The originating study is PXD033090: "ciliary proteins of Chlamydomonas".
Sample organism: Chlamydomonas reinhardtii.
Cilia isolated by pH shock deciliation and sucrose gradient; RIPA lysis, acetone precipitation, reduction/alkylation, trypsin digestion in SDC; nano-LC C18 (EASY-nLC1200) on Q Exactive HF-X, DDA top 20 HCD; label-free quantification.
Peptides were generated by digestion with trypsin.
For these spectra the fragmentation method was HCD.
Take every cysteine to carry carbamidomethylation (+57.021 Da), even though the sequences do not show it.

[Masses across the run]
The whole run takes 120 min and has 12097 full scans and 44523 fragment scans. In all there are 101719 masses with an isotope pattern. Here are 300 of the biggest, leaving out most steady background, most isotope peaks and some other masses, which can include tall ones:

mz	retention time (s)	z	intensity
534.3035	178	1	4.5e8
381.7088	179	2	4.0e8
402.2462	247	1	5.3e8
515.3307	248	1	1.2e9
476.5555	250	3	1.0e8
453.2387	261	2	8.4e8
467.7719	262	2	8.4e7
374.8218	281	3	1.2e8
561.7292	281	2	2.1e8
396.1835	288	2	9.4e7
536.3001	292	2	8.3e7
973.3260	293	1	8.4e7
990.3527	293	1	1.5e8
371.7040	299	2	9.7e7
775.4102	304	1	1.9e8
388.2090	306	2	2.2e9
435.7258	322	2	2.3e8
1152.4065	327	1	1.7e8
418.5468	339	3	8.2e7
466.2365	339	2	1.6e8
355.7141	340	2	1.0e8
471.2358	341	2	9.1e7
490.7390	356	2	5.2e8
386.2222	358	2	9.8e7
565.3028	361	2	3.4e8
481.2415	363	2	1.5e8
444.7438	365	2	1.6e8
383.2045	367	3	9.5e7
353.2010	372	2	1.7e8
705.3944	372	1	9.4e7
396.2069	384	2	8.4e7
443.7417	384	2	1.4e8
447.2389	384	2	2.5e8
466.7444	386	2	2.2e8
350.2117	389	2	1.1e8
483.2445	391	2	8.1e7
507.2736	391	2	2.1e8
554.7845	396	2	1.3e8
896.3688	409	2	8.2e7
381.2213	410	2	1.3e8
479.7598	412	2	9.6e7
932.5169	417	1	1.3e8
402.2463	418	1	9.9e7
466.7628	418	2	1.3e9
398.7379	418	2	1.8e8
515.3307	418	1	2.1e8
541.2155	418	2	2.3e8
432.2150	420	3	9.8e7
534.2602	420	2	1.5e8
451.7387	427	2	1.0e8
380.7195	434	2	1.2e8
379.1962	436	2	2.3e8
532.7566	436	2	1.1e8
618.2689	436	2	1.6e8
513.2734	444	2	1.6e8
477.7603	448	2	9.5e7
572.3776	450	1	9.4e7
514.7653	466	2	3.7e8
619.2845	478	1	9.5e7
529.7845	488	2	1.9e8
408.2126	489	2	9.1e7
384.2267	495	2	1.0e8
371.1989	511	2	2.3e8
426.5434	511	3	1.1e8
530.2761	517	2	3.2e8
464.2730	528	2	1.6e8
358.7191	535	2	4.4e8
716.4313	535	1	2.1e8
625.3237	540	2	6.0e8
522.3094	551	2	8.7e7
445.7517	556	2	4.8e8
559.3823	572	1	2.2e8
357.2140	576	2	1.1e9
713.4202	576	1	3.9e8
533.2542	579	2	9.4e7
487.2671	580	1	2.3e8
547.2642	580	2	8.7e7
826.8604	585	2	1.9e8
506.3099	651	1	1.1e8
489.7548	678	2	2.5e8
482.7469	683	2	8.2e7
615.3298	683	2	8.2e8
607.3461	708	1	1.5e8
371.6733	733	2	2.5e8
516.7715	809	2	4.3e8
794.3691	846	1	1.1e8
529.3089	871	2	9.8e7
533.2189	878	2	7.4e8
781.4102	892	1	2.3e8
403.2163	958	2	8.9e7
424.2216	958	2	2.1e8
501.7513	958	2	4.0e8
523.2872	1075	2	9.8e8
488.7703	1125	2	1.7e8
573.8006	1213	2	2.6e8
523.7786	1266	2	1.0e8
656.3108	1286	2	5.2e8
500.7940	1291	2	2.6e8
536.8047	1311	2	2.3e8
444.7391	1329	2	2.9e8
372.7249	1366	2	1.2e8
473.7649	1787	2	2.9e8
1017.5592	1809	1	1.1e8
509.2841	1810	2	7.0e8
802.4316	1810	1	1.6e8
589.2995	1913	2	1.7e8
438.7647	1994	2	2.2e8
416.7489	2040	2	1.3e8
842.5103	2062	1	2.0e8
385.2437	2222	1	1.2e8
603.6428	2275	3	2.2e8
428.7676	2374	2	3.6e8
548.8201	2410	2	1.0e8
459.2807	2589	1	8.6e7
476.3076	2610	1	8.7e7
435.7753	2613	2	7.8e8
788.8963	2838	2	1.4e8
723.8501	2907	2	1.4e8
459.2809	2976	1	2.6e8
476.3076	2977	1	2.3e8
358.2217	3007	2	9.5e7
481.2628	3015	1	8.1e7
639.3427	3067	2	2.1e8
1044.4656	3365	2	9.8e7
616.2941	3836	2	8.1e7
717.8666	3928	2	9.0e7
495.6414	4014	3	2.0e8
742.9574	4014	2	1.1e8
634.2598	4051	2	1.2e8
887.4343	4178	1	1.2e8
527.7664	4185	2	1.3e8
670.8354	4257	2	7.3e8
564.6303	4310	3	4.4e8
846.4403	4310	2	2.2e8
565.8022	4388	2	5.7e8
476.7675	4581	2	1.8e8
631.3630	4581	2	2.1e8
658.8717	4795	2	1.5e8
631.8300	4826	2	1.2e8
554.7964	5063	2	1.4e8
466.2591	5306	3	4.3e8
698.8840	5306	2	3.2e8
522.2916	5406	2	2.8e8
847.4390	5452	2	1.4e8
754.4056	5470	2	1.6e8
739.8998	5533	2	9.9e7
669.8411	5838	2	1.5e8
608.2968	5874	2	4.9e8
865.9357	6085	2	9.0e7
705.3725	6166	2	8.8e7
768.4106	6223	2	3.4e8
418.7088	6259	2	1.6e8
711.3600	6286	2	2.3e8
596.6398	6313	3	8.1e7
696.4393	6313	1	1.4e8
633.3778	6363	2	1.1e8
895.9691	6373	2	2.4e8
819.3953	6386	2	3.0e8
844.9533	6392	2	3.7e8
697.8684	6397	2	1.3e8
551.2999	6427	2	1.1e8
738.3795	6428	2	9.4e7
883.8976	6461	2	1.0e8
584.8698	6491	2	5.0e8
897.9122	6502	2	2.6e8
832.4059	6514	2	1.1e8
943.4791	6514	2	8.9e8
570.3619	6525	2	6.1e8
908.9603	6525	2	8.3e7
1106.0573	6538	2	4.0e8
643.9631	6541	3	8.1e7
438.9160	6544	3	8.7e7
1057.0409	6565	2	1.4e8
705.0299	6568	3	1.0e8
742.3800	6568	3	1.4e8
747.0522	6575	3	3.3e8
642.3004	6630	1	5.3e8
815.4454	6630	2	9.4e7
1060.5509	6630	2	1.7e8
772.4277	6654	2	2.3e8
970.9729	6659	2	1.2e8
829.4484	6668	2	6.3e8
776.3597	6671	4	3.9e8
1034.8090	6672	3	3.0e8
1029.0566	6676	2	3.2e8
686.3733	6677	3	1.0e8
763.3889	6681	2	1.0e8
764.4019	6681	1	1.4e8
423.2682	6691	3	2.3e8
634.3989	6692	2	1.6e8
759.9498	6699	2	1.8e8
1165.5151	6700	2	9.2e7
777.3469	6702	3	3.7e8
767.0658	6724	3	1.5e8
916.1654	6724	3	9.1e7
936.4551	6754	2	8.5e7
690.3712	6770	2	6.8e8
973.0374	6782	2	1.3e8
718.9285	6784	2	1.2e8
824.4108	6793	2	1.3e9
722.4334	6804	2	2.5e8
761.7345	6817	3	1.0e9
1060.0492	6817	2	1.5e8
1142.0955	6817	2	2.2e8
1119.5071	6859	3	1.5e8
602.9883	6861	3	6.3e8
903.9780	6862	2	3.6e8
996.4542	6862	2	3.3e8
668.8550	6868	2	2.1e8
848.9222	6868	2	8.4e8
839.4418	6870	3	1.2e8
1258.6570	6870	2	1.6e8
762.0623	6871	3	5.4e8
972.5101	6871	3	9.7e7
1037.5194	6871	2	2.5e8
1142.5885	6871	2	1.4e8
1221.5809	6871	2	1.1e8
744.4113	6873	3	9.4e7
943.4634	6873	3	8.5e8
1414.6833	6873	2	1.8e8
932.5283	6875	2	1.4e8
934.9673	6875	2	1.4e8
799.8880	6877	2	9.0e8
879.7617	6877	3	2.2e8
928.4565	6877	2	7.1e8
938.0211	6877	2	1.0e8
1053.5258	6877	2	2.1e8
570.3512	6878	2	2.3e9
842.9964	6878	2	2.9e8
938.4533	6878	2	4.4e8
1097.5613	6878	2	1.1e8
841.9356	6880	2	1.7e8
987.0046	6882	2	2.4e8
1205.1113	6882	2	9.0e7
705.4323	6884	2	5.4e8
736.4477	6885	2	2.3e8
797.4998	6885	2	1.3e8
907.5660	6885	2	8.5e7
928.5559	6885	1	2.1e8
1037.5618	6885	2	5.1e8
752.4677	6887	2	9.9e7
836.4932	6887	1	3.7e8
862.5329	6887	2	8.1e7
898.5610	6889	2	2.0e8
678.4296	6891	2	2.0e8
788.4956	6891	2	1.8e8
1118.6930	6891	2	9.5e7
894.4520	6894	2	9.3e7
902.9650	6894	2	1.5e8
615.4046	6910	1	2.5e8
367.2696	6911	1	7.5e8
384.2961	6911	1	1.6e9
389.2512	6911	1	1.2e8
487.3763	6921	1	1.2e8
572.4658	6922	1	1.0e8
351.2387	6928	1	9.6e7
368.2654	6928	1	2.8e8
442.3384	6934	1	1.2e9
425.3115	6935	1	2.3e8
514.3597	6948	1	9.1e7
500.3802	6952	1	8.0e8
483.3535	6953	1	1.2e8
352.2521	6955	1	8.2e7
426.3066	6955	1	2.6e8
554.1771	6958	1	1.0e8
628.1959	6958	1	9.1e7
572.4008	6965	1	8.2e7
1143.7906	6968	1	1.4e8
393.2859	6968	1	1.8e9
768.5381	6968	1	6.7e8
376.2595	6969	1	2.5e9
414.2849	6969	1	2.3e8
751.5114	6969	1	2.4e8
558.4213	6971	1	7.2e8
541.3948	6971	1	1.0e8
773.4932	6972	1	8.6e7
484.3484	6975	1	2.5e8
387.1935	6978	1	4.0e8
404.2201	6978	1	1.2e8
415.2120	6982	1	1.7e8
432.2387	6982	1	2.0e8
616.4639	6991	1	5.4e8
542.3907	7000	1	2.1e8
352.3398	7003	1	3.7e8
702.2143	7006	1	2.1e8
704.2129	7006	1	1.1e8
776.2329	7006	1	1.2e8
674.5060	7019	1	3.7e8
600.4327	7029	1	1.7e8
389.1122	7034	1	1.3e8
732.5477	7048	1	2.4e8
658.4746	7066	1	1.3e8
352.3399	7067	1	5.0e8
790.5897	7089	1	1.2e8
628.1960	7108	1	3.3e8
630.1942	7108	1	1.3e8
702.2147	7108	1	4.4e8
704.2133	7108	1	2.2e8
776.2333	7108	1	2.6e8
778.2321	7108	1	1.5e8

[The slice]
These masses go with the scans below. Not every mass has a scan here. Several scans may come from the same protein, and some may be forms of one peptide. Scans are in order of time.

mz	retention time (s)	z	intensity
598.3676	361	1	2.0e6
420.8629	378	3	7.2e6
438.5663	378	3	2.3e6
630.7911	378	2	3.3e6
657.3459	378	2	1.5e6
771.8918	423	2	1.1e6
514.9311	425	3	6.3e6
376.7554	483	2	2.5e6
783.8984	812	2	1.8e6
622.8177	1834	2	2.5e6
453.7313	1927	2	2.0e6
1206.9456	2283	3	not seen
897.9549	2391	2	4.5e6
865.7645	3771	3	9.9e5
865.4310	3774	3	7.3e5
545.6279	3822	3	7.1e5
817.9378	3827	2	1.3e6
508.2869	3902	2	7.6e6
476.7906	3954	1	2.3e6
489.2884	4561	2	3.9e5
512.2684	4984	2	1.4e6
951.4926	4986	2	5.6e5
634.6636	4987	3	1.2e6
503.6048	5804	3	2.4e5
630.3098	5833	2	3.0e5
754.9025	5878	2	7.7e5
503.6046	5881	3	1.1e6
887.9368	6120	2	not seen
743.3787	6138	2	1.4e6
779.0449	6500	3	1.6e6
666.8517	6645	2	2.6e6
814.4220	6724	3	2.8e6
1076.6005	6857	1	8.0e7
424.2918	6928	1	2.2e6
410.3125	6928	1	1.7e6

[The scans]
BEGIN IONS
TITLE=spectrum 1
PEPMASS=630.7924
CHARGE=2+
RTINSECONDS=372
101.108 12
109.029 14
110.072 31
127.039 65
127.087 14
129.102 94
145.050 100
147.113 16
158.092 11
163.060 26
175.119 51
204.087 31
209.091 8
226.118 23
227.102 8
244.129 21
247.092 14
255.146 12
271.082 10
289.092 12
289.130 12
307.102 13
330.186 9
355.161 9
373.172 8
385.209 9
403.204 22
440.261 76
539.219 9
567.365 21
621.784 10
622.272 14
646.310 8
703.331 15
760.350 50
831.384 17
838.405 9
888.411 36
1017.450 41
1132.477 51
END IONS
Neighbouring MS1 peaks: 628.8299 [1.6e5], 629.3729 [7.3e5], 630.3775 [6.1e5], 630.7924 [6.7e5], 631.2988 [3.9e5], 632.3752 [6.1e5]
Peptide: KDEGAGGGWGGGGR
Conf.: high
Matched peaks: 175.119: y1, 1132.477: y13, 760.350: y9, 1017.450: y12, 888.411: y11, 226.118: b2-18, 403.204: y5, 244.129: b2, 831.384: y10, 703.331: y8, 622.272: prec-17(2+), 101.108: a1, 158.092: y1-17, 621.784: prec-18(2+), 355.161: b3-18, 646.310: y7, 227.102: b2-17, 373.172: b3

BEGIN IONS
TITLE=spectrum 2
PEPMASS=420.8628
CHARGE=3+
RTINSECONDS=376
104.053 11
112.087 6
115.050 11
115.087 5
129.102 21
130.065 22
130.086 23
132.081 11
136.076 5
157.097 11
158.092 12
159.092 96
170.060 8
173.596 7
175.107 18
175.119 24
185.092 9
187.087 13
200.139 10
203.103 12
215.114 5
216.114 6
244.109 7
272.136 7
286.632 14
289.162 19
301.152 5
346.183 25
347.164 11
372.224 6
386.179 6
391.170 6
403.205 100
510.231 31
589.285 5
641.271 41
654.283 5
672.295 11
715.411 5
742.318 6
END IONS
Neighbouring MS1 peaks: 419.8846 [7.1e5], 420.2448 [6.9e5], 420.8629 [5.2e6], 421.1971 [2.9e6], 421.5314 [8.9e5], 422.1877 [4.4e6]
Peptide: KDEGAGGGWGGGGR
Conf.: fairly high
Matched peaks: 403.205: y5, 159.092: immonium W, 346.183: y4, 175.119: y1, 289.162: y3, 286.632: y6-17(2+), 187.087: b3(2+), 158.092: y1-17, 115.050: internal-GG, 672.295: b8, 173.596: y4(2+), 272.136: y3-17, 244.109: internal-GW, 386.179: y5-17, 112.087: immonium R-17, 216.114: internal-GW-28, 215.114: y2-17, 589.285: y6, 654.283: b8-18

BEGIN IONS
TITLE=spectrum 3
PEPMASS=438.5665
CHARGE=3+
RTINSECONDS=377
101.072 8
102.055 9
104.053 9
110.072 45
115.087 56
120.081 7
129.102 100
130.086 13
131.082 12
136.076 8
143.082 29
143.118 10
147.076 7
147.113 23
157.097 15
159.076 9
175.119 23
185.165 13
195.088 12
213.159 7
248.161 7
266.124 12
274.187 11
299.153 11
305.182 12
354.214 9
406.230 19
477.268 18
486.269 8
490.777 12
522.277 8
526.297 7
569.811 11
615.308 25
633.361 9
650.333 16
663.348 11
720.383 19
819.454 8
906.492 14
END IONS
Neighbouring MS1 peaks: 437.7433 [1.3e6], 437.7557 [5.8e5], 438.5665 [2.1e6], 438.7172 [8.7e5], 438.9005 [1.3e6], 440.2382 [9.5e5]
Peptide: AAAGHSVSGVATGTK
Conf.: high
Matched peaks: 129.102: y1-18, 115.087: a2, 110.072: immonium H, 143.082: b2, 147.113: y1, 406.230: y4, 720.383: y8, 477.268: y5, 157.097: internal-GV, 906.492: y10, 130.086: y1-17, 131.082: internal-TG-28, 266.124: internal-AGH, 195.088: internal-GH, 305.182: y3, 633.361: y7, 159.076: internal-TG, 522.277: y11(2+), 819.454: y9, 248.161: y2

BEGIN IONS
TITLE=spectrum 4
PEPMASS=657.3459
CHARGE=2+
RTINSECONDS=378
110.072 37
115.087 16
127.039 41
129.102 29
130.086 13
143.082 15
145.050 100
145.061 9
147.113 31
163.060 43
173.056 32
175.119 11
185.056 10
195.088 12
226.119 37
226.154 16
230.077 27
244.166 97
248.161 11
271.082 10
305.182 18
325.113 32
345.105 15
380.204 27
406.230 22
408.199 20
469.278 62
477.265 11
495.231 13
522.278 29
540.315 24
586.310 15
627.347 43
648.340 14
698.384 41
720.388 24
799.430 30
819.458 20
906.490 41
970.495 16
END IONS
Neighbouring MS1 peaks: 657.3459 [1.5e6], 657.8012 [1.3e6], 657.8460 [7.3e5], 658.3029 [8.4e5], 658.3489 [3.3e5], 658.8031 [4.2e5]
The same neutral mass as scan 3, at another charge and at about the same time. Shared peaks include scan 3's y2, y3, y4, y5, y8, y9, y10 and y11(2+).
Peptide: AAAGHSVSGVATGTK
Conf.: high
Matched peaks: 906.490: y10, 110.072: immonium H, 147.113: y1, 522.278: y11(2+), 129.102: y1-18, 380.204: a5, 720.388: y8, 406.230: y4, 408.199: b5, 819.458: y9, 305.182: y3, 115.087: a2, 586.310: y13(2+), 143.082: b2, 648.340: prec-18(2+), 495.231: b6, 130.086: y1-17, 248.161: y2, 477.265: y5

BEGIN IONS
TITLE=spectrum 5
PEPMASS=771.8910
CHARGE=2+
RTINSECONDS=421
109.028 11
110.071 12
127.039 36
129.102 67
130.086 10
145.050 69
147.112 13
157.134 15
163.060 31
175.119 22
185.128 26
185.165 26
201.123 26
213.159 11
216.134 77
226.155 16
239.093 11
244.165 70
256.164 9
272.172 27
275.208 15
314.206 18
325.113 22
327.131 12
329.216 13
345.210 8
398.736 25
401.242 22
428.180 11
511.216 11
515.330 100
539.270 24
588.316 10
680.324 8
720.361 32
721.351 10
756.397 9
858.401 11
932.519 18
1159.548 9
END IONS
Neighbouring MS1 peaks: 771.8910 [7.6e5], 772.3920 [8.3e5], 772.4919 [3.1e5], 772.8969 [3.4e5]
Peptide: LAAETSIHSDAGDKK
Conf.: fairly high
Matched peaks: 129.102: y1-18, 720.361: y7, 185.128: b2, 157.134: a2, 275.208: y2, 147.112: y1, 110.071: immonium H, 130.086: y1-17, 256.164: b3

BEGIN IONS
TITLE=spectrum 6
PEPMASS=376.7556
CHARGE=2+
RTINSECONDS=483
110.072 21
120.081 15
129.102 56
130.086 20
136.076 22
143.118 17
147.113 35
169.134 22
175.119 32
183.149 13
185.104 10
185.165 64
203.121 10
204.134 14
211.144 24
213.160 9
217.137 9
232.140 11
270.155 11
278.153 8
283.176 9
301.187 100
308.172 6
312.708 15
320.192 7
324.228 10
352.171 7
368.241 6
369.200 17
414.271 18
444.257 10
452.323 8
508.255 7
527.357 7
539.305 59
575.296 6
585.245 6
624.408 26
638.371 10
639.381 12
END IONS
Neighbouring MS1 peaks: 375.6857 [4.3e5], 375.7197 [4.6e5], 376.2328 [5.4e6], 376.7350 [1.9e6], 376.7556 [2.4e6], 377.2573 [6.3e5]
Peptide: KPLLPGK
Conf.: high
Matched peaks: 301.187: y3, 129.102: y1-18, 147.113: y1, 624.408: y6, 130.086: y1-17, 414.271: y4, 312.708: y6(2+), 204.134: y2, 324.228: internal-PLL, 283.176: y3-18, 452.323: b4, 527.357: y5, 368.241: prec-17(2+)

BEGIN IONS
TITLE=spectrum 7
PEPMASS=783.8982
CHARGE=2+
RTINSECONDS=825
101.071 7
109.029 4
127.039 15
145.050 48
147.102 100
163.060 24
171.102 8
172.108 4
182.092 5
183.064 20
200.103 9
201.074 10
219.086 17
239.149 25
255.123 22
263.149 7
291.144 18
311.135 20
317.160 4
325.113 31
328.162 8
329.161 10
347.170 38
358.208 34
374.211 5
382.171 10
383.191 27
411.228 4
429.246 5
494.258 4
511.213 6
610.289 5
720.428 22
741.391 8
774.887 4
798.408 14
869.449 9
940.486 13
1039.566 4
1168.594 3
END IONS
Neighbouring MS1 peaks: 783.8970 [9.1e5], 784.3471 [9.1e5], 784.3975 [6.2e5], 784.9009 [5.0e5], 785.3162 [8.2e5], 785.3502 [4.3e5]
Peptide: QAQAEVAAGPGGTAPGGK
Conf.: high
Matched peaks: 358.208: y4, 311.135: b3-17, 798.408: y10, 940.486: y12, 382.171: b4-17, 869.449: y11, 200.103: b2, 328.162: b3, 741.391: y9, 101.071: a1, 511.213: b5-17, 182.092: b2-18, 429.246: y5, 610.289: b6-17, 1039.566: y13, 172.108: a2, 774.887: prec-18(2+), 1168.594: y14

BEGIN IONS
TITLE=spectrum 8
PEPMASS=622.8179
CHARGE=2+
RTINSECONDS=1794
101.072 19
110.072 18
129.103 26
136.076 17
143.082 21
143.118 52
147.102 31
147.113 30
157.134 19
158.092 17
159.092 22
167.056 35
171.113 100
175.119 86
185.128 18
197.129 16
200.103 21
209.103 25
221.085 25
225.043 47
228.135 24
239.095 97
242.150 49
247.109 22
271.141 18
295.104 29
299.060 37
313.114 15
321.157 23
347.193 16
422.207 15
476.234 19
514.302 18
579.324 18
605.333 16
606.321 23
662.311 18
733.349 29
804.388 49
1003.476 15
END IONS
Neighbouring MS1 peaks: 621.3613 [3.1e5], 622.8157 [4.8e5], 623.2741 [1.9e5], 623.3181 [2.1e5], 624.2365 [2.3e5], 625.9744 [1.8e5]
Peptide: VAAAQAAWEAEK
Conf.: high
Matched peaks: 171.113: b2, 143.118: a2, 242.150: b3, 804.388: y7, 147.113: y1, 733.349: y6, 129.103: y1-18, 159.092: immonium W, 101.072: immonium Q, 476.234: y4, 662.311: y5, 271.141: internal-AAQ, 347.193: y3, 1003.476: y9

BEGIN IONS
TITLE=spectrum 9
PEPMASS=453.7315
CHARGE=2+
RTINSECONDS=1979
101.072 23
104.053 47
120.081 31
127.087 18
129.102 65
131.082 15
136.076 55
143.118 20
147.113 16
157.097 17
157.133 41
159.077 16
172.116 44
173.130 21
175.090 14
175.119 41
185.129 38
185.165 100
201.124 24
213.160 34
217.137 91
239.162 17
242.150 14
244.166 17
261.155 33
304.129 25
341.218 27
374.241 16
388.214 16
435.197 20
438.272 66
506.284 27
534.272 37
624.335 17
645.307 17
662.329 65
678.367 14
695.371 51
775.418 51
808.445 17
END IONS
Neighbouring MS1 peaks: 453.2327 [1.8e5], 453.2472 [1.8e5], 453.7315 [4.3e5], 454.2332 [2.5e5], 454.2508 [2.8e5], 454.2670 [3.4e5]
Peptide: MIQSYHK
Conf.: medium
Alternative assignments: MLQFDPR, very low
The evidence is split between these peptides.
Matched peaks (top candidate): 217.137: a2, 129.102: y1-18, 662.329: y5, 136.076: immonium Y, 775.418: y6, 104.053: immonium M, 534.272: y4, 101.072: immonium Q, 645.307: y5-17, 147.113: y1, 388.214: y6(2+)

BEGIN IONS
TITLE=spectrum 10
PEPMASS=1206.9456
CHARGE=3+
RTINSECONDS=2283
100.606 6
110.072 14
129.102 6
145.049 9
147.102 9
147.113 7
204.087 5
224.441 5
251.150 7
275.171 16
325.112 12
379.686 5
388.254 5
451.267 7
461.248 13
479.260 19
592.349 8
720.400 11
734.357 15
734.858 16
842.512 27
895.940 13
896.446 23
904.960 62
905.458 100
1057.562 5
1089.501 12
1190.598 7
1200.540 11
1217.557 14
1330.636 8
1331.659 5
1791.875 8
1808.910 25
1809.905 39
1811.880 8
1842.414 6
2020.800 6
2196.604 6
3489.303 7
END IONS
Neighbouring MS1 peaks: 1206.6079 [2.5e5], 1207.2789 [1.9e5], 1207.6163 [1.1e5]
Peptide: unidentified

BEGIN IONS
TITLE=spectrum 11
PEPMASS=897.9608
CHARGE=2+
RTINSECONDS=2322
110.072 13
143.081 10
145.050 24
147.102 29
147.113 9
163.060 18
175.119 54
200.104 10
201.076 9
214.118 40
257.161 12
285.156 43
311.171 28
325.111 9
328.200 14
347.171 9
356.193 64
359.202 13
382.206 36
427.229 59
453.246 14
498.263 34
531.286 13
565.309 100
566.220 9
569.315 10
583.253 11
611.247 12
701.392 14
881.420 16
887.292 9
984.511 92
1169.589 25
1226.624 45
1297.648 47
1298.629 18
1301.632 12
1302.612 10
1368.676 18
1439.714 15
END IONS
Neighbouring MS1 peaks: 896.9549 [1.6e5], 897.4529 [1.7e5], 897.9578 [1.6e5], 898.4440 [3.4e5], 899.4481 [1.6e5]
Peptide: AAAAAAAAGGQPGEGIATSPR
Conf.: high
Matched peaks: 984.511: y10, 356.193: b5, 427.229: b6, 175.119: y1, 1297.648: y14, 1226.624: y13, 285.156: b4, 214.118: b3, 498.263: b7, 1169.589: y12, 1368.676: y15, 1439.714: y16, 701.392: y7, 328.200: a5, 359.202: y3, 531.286: y5, 257.161: a4, 569.315: b8, 200.104: internal-AAG, 143.081: b2

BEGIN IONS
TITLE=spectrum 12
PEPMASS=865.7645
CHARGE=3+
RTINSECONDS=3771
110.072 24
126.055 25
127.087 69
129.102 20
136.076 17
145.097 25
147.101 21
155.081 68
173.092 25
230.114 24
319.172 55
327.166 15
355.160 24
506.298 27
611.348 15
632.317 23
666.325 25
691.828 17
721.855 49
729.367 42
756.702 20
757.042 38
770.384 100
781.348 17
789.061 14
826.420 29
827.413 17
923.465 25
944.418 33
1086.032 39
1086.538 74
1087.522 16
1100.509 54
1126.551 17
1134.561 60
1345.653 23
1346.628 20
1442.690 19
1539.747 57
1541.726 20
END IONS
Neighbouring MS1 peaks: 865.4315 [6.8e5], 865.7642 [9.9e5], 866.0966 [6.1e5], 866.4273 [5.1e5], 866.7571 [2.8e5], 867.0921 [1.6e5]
Peptide: TAGPPPGTAPAHPPPGGSYHLVTDGSR selected as M+1
Conf.: fairly high
Matched peaks: 770.384: y15(2+), 1086.538: y22(2+) iso1, 155.081: b2-18, 1134.561: y10, 1539.747: y15, 319.172: y3, 721.855: y14(2+), 1086.032: y22(2+), 173.092: b2, 145.097: a2, 230.114: b3, 110.072: immonium H, 1345.653: y13, 1442.690: y14, 136.076: immonium Y, 327.166: b4, 789.061: y24(3+)

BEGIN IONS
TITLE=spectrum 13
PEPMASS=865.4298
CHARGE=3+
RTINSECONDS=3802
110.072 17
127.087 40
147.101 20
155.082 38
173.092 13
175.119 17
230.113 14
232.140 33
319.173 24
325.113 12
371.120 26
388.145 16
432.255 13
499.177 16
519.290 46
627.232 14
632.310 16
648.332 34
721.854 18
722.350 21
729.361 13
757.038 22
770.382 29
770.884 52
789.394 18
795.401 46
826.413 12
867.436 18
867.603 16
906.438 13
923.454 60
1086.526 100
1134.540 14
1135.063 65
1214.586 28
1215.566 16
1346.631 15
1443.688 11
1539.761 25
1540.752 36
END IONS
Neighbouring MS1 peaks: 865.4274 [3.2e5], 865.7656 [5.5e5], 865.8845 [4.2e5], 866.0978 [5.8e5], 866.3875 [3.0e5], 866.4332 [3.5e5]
Peptide: TAGPPPGTAPAHPPPGGSYHLVTDGSR
Conf.: fairly high
Matched peaks: 770.884: y15(2+) iso1, 155.082: b2-18, 1540.752: y15 iso1, 770.382: y15(2+), 1539.761: y15, 319.173: y3, 722.350: y14(2+) iso1, 721.854: y14(2+), 867.436: y8-17, 110.072: immonium H, 175.119: y1, 230.113: b3, 173.092: b2
Probably mixed in: ESGDQQYQFESSLGR (2+, m/z 865.89): 232.140: y2, 432.255: y4, 519.290: y5, 648.332: y6, 795.401: y7, 923.454: y8, 1086.526: y9, 1214.586: y10

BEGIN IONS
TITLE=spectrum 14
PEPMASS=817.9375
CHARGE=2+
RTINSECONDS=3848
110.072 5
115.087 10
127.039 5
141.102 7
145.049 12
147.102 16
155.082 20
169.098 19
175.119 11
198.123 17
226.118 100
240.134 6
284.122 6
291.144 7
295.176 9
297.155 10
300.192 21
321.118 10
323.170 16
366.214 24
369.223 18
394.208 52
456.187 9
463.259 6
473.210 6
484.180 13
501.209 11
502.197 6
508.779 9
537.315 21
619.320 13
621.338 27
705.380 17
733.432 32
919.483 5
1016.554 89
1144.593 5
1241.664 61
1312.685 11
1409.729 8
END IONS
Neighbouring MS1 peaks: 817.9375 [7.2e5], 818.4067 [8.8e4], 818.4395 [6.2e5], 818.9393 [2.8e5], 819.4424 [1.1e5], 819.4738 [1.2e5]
Peptide: PGAPAPQPGEPVPAPPR
Conf.: high
Matched peaks: 226.118: b3, 1016.554: y10, 1241.664: y12, 394.208: b5, 733.432: y7, 621.338: y12(2+), 366.214: a5, 537.315: y5, 155.082: b2, 169.098: internal-AP, 369.223: y3, 705.380: y14(2+), 198.123: a3, 323.170: b4, 619.320: b7, 1312.685: y13, 175.119: y1, 297.155: internal-APQ, 508.779: y10(2+), 295.176: a4, 1409.729: y14, 141.102: internal-AP-28, 284.122: internal-PGE, 240.134: internal-APA, 919.483: y9, 1144.593: y11

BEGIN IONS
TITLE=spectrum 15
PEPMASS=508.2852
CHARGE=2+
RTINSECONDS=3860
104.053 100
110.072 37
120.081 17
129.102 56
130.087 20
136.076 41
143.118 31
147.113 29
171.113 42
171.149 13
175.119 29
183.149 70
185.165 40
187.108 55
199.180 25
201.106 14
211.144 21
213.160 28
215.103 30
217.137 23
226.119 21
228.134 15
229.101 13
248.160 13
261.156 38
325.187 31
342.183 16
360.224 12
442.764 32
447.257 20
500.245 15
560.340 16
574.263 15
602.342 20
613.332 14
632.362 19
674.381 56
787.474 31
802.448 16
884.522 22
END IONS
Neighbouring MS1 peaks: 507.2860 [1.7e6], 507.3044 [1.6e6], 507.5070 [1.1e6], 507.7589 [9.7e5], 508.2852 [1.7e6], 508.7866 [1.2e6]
Peptide: MPINLSVNK
Conf.: high
Matched peaks: 104.053: immonium M, 129.102: y1-18, 674.381: y6, 261.156: y2, 442.764: y8(2+), 787.474: y7, 325.187: internal-PIN, 147.113: y1, 884.522: y8, 447.257: y4, 130.087: y1-17, 560.340: y5, 342.183: b3, 201.106: a2, 229.101: b2, 360.224: y3

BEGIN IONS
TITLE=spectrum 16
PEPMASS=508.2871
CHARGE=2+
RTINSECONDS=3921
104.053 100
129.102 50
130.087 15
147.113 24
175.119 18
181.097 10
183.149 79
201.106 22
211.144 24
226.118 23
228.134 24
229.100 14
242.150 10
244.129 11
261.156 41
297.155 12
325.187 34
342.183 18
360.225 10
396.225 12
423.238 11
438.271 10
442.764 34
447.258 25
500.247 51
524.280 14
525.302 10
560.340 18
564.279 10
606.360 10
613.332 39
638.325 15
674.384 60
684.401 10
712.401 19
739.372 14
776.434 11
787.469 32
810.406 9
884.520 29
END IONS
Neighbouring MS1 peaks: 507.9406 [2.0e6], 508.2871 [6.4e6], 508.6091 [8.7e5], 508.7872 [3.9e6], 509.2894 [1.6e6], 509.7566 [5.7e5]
Same precursor as scan 15. Recurring here: that scan's y2, y3, y4, y5, y6, y7, y8 and y8(2+).
Peptide: MPINLSVNK
Conf.: high
Matched peaks: 104.053: immonium M, 183.149: internal-PI-28, 674.384: y6, 129.102: y1-18, 261.156: y2, 442.764: y8(2+), 325.187: internal-PIN, 787.469: y7, 884.520: y8, 447.258: y4, 211.144: internal-PI, 228.134: internal-IN, 147.113: y1, 201.106: a2, 560.340: y5, 342.183: b3, 130.087: y1-17, 229.100: b2, 244.129: y2-17, 525.302: internal-PINLS, 438.271: internal-PINL, 360.225: y3

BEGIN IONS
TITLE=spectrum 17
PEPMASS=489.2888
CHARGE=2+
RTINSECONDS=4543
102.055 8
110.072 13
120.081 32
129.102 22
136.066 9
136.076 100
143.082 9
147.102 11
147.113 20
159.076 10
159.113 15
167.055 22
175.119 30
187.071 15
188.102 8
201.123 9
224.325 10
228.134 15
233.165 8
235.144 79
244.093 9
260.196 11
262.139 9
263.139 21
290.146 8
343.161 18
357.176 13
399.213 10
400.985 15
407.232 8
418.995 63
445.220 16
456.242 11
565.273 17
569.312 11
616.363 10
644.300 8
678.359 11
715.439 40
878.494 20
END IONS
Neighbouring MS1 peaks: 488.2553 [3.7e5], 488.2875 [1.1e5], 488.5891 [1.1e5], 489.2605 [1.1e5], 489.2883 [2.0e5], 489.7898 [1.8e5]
Peptide: VYVQDLIK
Conf.: high
Matched peaks: 136.076: immonium Y, 235.144: a2, 715.439: y6, 129.102: y1-18, 263.139: b2, 147.113: y1, 878.494: y7, 343.161: internal-VQD, 357.176: internal-QDL, 456.242: internal-VQDL, 260.196: y2, 616.363: y5

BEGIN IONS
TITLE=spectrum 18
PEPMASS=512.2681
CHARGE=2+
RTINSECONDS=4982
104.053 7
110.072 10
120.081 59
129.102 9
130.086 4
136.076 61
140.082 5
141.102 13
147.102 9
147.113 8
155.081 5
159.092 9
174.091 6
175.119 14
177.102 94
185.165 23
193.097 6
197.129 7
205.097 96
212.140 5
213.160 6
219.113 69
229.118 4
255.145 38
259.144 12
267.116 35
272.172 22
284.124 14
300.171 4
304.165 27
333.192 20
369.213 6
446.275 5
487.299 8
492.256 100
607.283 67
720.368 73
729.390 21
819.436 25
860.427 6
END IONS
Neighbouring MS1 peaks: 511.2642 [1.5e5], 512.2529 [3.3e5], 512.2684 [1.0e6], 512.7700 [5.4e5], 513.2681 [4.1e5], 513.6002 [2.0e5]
Peptide: GFVLDGYPR
Conf.: high
Matched peaks: 492.256: y4, 205.097: b2, 177.102: a2, 720.368: y6, 607.283: y5, 136.076: immonium Y, 120.081: immonium F, 255.145: y2-17, 304.165: b3, 819.436: y7, 185.165: internal-VL-28, 272.172: y2, 175.119: y1, 213.160: internal-VL, 229.118: internal-LD

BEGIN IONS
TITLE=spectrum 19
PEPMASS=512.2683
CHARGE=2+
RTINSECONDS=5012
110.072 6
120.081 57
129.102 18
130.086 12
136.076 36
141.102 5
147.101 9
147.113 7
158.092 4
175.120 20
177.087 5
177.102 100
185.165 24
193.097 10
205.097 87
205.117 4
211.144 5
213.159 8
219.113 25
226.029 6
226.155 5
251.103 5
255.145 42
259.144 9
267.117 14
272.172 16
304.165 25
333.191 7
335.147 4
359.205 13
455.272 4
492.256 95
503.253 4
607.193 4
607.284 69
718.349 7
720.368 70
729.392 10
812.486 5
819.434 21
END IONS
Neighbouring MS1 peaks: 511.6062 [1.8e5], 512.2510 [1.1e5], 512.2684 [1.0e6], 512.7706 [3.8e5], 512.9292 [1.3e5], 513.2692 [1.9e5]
Same precursor as scan 18. Recurring here: scan 18's b2, b3, y1, y2, y4, y5, y6 and y7.
Peptide: GFVLDGYPR
Conf.: high
Matched peaks: 177.102: a2, 492.256: y4, 205.097: b2, 720.368: y6, 607.284: y5, 120.081: immonium F, 255.145: y2-17, 136.076: immonium Y, 304.165: b3, 185.165: internal-VL-28, 819.434: y7, 175.120: y1, 272.172: y2, 213.159: internal-VL, 158.092: y1-17

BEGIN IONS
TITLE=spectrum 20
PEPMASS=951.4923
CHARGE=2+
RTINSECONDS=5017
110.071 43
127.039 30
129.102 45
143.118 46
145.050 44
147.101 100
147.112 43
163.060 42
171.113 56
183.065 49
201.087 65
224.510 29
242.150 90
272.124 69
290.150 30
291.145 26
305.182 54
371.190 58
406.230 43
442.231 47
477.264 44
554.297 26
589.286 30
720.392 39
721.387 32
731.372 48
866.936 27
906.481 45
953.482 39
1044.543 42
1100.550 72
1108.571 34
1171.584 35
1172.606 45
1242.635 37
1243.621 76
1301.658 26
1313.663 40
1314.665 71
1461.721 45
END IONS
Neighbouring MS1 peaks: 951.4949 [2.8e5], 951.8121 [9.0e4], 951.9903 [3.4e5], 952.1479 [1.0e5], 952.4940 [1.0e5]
Against scan 3, the neutral mass is about 588.29 Da heavier. Recurring here: that scan's y1, y3, y4, y5, y8 and y10. Shifted by that mass: that scan's b2 to 731.372 (b8 here).
Peptide: AVAEAFAAAGHSVSGVATGTK
Conf.: high
Matched peaks: 242.150: b3, 1100.550: y12, 272.124: internal-AEA, 201.087: internal-AE, 371.190: b4, 171.113: b2, 305.182: y3, 731.372: b8, 442.231: b5, 143.118: a2, 129.102: y1-18, 906.481: y10, 477.264: y5, 406.230: y4, 110.071: immonium H, 147.112: y1, 1313.663: y15, 720.392: y8, 1242.635: y14, 1171.584: y13, 290.150: internal-AFA

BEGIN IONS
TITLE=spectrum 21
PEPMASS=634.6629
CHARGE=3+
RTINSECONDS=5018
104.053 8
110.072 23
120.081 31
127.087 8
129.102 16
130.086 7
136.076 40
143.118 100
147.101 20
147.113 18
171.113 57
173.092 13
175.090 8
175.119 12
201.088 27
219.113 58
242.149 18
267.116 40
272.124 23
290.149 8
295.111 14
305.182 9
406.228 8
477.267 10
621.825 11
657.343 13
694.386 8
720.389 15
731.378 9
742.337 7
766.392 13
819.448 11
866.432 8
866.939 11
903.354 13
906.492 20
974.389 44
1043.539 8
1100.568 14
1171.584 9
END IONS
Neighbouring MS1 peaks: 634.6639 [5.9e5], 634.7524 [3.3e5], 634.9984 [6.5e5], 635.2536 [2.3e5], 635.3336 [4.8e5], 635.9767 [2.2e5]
Same neutral mass as scan 20, in a different charge state and at about the same time. The peaks in common include that scan's b8, y1, y3, y4, y5, y8, y10 and y12.
Peptide: AVAEAFAAAGHSVSGVATGTK
Conf.: high
Matched peaks: 143.118: a2, 219.113: internal-AF, 171.113: b2, 120.081: immonium F, 201.088: internal-AE, 272.124: internal-AEA, 110.072: immonium H, 906.492: y10, 242.149: b3, 147.113: y1, 129.102: y1-18, 720.389: y8, 1100.568: y12, 657.343: y15(2+), 173.092: internal-AT, 766.392: y17(2+), 819.448: y9, 621.825: y14(2+), 866.939: y19(2+) iso1, 477.267: y5, 305.182: y3, 731.378: b8, 406.228: y4, 290.149: internal-AFA, 866.432: y19(2+), 1043.539: y11, 130.086: y1-17

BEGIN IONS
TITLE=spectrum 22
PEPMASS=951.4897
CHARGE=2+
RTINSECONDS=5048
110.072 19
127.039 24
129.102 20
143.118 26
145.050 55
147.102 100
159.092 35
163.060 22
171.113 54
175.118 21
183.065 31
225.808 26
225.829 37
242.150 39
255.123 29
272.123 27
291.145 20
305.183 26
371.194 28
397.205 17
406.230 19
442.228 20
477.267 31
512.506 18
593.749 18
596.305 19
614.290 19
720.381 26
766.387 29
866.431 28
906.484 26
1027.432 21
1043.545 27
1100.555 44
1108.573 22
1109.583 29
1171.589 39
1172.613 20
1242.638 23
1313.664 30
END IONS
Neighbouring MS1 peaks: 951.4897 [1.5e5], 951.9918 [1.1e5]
The same neutral mass as scan 21, at another charge and at about the same time. Recurring here: scan 21's y4, y5, y8, y10, y11, y12, y17(2+) and y19(2+).
Peptide: AVAEAFAAAGHSVSGVATGTK
Conf.: high
Matched peaks: 171.113: b2, 1100.555: y12, 242.150: b3, 1171.589: y13, 477.267: y5, 1313.664: y15, 766.387: y17(2+), 371.194: b4, 866.431: y19(2+), 1043.545: y11, 272.123: internal-AEA, 143.118: a2, 305.183: y3, 720.381: y8, 906.484: y10, 1242.638: y14, 442.228: b5, 129.102: y1-18, 110.072: immonium H, 406.230: y4

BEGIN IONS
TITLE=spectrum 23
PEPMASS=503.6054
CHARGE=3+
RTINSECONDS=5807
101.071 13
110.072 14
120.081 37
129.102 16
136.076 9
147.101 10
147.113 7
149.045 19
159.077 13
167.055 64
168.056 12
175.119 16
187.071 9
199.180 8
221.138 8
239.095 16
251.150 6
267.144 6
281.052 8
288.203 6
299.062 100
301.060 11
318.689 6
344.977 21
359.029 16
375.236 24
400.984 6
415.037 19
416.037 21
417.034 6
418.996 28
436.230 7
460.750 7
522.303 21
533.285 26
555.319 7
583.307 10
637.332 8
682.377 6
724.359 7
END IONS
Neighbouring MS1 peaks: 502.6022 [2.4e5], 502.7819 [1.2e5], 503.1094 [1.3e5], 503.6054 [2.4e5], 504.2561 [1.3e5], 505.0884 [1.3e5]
Peptide: DALVHLAQQPFGGR
Conf.: fairly high
Matched peaks: 120.081: immonium F, 533.285: y5, 175.119: y1, 110.072: immonium H, 101.071: immonium Q, 159.077: a2, 187.071: b2, 436.230: y4, 267.144: y5(2+)

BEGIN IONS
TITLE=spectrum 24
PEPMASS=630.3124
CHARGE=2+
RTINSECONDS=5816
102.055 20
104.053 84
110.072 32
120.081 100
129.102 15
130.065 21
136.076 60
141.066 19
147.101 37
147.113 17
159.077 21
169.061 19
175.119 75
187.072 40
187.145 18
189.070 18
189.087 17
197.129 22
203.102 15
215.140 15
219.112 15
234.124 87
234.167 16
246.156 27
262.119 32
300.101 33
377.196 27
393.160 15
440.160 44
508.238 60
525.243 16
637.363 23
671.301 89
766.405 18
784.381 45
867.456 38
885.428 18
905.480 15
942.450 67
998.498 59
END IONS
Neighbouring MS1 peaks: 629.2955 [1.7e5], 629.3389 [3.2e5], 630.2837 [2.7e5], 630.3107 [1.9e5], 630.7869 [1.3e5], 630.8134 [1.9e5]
Peptide: NFMTEYVVTR
Conf.: medium
Matched peaks: 120.081: immonium F, 234.124: a2, 104.053: immonium M, 175.119: y1, 136.076: immonium Y, 998.498: y8, 867.456: y7, 262.119: b2, 637.363: y5, 102.055: immonium E, 766.405: y6, 393.160: b3
Probably mixed in: EGMGTLYMMAR (2+, m/z 630.28): 187.072: b2, 246.156: y2, 377.196: y3, 508.238: y4, 671.301: y5, 784.381: y6, 885.428: y7, 942.450: y8

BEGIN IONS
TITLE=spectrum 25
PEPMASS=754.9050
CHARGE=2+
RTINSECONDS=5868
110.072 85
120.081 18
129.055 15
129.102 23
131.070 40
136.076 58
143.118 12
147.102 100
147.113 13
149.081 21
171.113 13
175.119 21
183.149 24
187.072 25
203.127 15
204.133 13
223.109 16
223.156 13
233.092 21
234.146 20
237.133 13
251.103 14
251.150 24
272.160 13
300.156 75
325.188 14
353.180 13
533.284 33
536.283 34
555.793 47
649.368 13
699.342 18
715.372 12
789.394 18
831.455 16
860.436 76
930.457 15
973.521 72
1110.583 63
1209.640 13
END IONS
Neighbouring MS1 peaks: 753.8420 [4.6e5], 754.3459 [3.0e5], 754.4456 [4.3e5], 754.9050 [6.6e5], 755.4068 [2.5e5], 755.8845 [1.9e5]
The same neutral mass as scan 23, at another charge. Shared peaks include that scan's b2, y1 and y5.
Peptide: DALVHLAQQPFGGR
Conf.: high
Matched peaks: 110.072: immonium H, 860.436: y8, 300.156: b3, 973.521: y9, 1110.583: y10, 555.793: y10(2+), 536.283: b5, 533.284: y5, 187.072: b2, 251.150: internal-HL, 175.119: y1, 789.394: y7, 120.081: immonium F, 237.133: internal-VH, 223.156: internal-HL-28, 649.368: b6, 1209.640: y11, 272.160: a3

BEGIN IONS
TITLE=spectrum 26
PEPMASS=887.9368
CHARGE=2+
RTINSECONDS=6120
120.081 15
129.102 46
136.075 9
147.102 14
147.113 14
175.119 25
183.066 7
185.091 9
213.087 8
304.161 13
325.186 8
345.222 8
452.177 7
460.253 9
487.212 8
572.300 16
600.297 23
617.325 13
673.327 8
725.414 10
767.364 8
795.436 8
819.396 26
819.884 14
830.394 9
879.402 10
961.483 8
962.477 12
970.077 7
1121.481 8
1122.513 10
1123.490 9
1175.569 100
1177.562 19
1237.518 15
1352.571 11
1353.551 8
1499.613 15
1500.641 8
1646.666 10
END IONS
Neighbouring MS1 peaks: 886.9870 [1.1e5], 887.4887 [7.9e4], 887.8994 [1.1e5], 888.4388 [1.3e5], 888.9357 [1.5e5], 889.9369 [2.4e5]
Peptide: PSTSNLPTFSAPDDVAR
Conf.: fairly high
Matched peaks: 1175.569: y11, 175.119: y1, 600.297: b6, 572.300: a6, 120.081: immonium F, 460.253: y4, 830.394: y8, 185.091: b2, 345.222: y3, 325.186: internal-NLP, 487.212: b5

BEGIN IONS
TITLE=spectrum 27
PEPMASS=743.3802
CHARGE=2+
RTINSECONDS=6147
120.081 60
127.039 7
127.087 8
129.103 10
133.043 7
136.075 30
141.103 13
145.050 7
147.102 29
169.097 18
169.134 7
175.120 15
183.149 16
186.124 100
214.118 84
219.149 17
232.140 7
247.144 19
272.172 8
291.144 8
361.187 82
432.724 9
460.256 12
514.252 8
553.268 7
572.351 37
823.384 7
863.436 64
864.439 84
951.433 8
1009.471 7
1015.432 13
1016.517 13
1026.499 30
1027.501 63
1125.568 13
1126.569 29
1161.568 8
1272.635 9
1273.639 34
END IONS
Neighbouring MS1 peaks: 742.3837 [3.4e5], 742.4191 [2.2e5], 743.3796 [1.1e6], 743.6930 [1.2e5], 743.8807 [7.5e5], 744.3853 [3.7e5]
Peptide: NVFVYPVNSYAGR
Conf.: high
Matched peaks: 186.124: a2, 214.118: b2, 361.187: b3, 863.436: y8, 120.081: immonium F, 136.075: immonium Y, 1026.499: y9, 247.144: internal-VF, 219.149: internal-VF-28, 175.120: y1, 1125.568: y10, 460.256: b4, 1272.635: y11, 1009.471: y9-17, 553.268: y5, 232.140: y2

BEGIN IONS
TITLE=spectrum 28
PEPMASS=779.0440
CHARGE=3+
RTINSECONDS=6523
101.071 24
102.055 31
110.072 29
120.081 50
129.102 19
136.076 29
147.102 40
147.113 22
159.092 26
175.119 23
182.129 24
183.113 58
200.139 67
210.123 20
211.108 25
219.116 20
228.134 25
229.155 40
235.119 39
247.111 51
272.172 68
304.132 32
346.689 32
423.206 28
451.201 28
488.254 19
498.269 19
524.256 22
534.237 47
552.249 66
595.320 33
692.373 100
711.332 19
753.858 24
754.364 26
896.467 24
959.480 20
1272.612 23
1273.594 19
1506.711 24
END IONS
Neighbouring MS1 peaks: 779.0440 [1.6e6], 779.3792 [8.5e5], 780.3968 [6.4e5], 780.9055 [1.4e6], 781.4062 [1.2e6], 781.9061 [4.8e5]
Peptide: QVEESVGVPHNFDGFPPPEPR selected as M+1
Conf.: fairly high
Matched peaks: 692.373: y6, 272.172: y2, 200.139: a2, 120.081: immonium F, 235.119: internal-PH, 595.320: y5, 346.689: y6(2+), 102.055: immonium E, 110.072: immonium H, 754.364: y13(2+) iso1, 228.134: b2, 211.108: b2-17, 896.467: y8, 753.858: y13(2+), 101.071: a1, 1506.711: y13, 175.119: y1, 1272.612: y11, 210.123: b2-18, 498.269: y4, 711.332: b7-18

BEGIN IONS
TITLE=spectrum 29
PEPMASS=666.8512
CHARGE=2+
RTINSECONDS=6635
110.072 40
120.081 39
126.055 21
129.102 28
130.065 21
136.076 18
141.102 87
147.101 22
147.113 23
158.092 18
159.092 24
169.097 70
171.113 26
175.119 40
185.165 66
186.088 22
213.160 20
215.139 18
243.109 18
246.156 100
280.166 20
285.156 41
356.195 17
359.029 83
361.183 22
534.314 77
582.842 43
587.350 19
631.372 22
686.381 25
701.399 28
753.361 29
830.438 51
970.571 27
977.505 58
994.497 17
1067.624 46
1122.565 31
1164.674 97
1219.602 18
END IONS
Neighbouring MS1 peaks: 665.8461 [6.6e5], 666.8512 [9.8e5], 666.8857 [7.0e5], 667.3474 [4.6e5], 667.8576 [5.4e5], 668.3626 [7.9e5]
Peptide: IGNAFENLIDAR
Conf.: high
Matched peaks: 246.156: y2, 977.505: y8, 830.438: y7, 285.156: b3, 175.119: y1, 120.081: immonium F, 701.399: y6, 171.113: b2, 361.183: y3, 587.350: y5, 1219.602: y11, 158.092: y1-17, 243.109: internal-GNA, 356.195: b4

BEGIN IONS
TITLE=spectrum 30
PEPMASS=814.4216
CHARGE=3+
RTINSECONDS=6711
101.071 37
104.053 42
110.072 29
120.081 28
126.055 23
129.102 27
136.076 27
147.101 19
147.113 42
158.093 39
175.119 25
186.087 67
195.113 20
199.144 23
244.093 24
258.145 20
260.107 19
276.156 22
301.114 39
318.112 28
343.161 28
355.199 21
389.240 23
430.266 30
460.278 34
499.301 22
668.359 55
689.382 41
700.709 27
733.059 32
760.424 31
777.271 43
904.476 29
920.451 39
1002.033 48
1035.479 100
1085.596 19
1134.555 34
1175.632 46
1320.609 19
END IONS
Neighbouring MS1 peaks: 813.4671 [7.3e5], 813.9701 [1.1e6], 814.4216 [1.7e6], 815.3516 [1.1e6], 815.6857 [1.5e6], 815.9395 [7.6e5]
Peptide: DGAPPPPAASPGAALLGHYAEPGLGR selected as M+2
Conf.: low
Matched peaks: 668.359: y13-18(2+), 158.093: y1-17, 904.476: y19(2+), 110.072: immonium H, 136.076: immonium Y, 175.119: y1, 244.093: b3, 499.301: y5

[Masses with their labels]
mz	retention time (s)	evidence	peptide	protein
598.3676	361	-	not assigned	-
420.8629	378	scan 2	KDEGAGGGWGGGGR	adenylate kinase (A8HYW3)
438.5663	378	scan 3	AAAGHSVSGVATGTK	adenylate kinase (A8HYW3)
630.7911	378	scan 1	KDEGAGGGWGGGGR	adenylate kinase (A8HYW3)
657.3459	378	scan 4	AAAGHSVSGVATGTK	adenylate kinase (A8HYW3)
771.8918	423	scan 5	LAAETSIHSDAGDKK	adenylate kinase (A8HYW3)
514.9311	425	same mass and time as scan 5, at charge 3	LAAETSIHSDAGDKK	adenylate kinase (A8HYW3)
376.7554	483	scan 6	KPLLPGK	Mitogen-activated protein kinase (A8IKD6)
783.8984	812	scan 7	QAQAEVAAGPGGTAPGGK	adenylate kinase (A8HYW3)
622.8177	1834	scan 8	VAAAQAAWEAEK	adenylate kinase (A8HYW3)
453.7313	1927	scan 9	MIQSYHK (uncertain)	-
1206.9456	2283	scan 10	not assigned	-
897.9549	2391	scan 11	AAAAAAAAGGQPGEGIATSPR	adenylate kinase (A8HYW3)
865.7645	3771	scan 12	TAGPPPGTAPAHPPPGGSYHLVTDGSR selected as M+1	adenylate kinase (A8HYW3)
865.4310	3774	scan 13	TAGPPPGTAPAHPPPGGSYHLVTDGSR	adenylate kinase (A8HYW3)
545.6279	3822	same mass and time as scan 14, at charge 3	PGAPAPQPGEPVPAPPR	adenylate kinase (A8HYW3)
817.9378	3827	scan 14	PGAPAPQPGEPVPAPPR	adenylate kinase (A8HYW3)
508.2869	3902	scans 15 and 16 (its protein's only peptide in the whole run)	MPINLSVNK	Uncharacterized protein (A0A2K3DVS0) (rests on one peptide)
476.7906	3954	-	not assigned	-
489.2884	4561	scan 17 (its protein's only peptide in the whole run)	VYVQDLIK	Methionine synthase reductase (A0A2K3CUX5) (rests on one peptide)
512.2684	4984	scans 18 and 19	GFVLDGYPR	adenylate kinase (A8HYW3)
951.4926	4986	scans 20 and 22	AVAEAFAAAGHSVSGVATGTK	adenylate kinase (A8HYW3)
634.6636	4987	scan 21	AVAEAFAAAGHSVSGVATGTK	adenylate kinase (A8HYW3)
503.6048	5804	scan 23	DALVHLAQQPFGGR	adenylate kinase (A8HYW3)
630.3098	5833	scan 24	NFMTEYVVTR (uncertain)	Mitogen-activated protein kinase (A8IKD6), if the peptide is right
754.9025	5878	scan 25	DALVHLAQQPFGGR	adenylate kinase (A8HYW3)
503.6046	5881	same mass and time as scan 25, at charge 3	DALVHLAQQPFGGR	adenylate kinase (A8HYW3)
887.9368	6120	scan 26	PSTSNLPTFSAPDDVAR	adenylate kinase (A8HYW3)
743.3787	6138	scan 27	NVFVYPVNSYAGR	adenylate kinase (A8HYW3)
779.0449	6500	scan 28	QVEESVGVPHNFDGFPPPEPR selected as M+1	adenylate kinase (A8HYW3)
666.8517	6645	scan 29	IGNAFENLIDAR	Mitogen-activated protein kinase (A8IKD6)
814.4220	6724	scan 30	DGAPPPPAASPGAALLGHYAEPGLGR selected as M+2 (only a guess)	adenylate kinase (A8HYW3), if the peptide is right
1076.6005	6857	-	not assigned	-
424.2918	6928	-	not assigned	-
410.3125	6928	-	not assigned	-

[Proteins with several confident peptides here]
- Scans 1, 2, 3, 4, 5, 7, 8, 11, 12, 13, 14, 18, 19, 20, 21, 22, 23, 25, 26, 27 and 28: 14 peptides of adenylate kinase (CHLRE_06g249900v5, A8HYW3). These scans cover residues 7-40, 84-97, 222-238, 300-316, 416-442, 612-629, 636-649, 674-682, 813-827, 891-902, 928-948 and 1066-1086 of its 1264 residues. Scan 30 may belong here too.
- Scans 6 and 29: 2 peptides of Mitogen-activated protein kinase (CHLRE_12g508900v5, A8IKD6). These scans cover residues 74-85 and 242-248 of its 375 residues. Scan 24 may belong here too.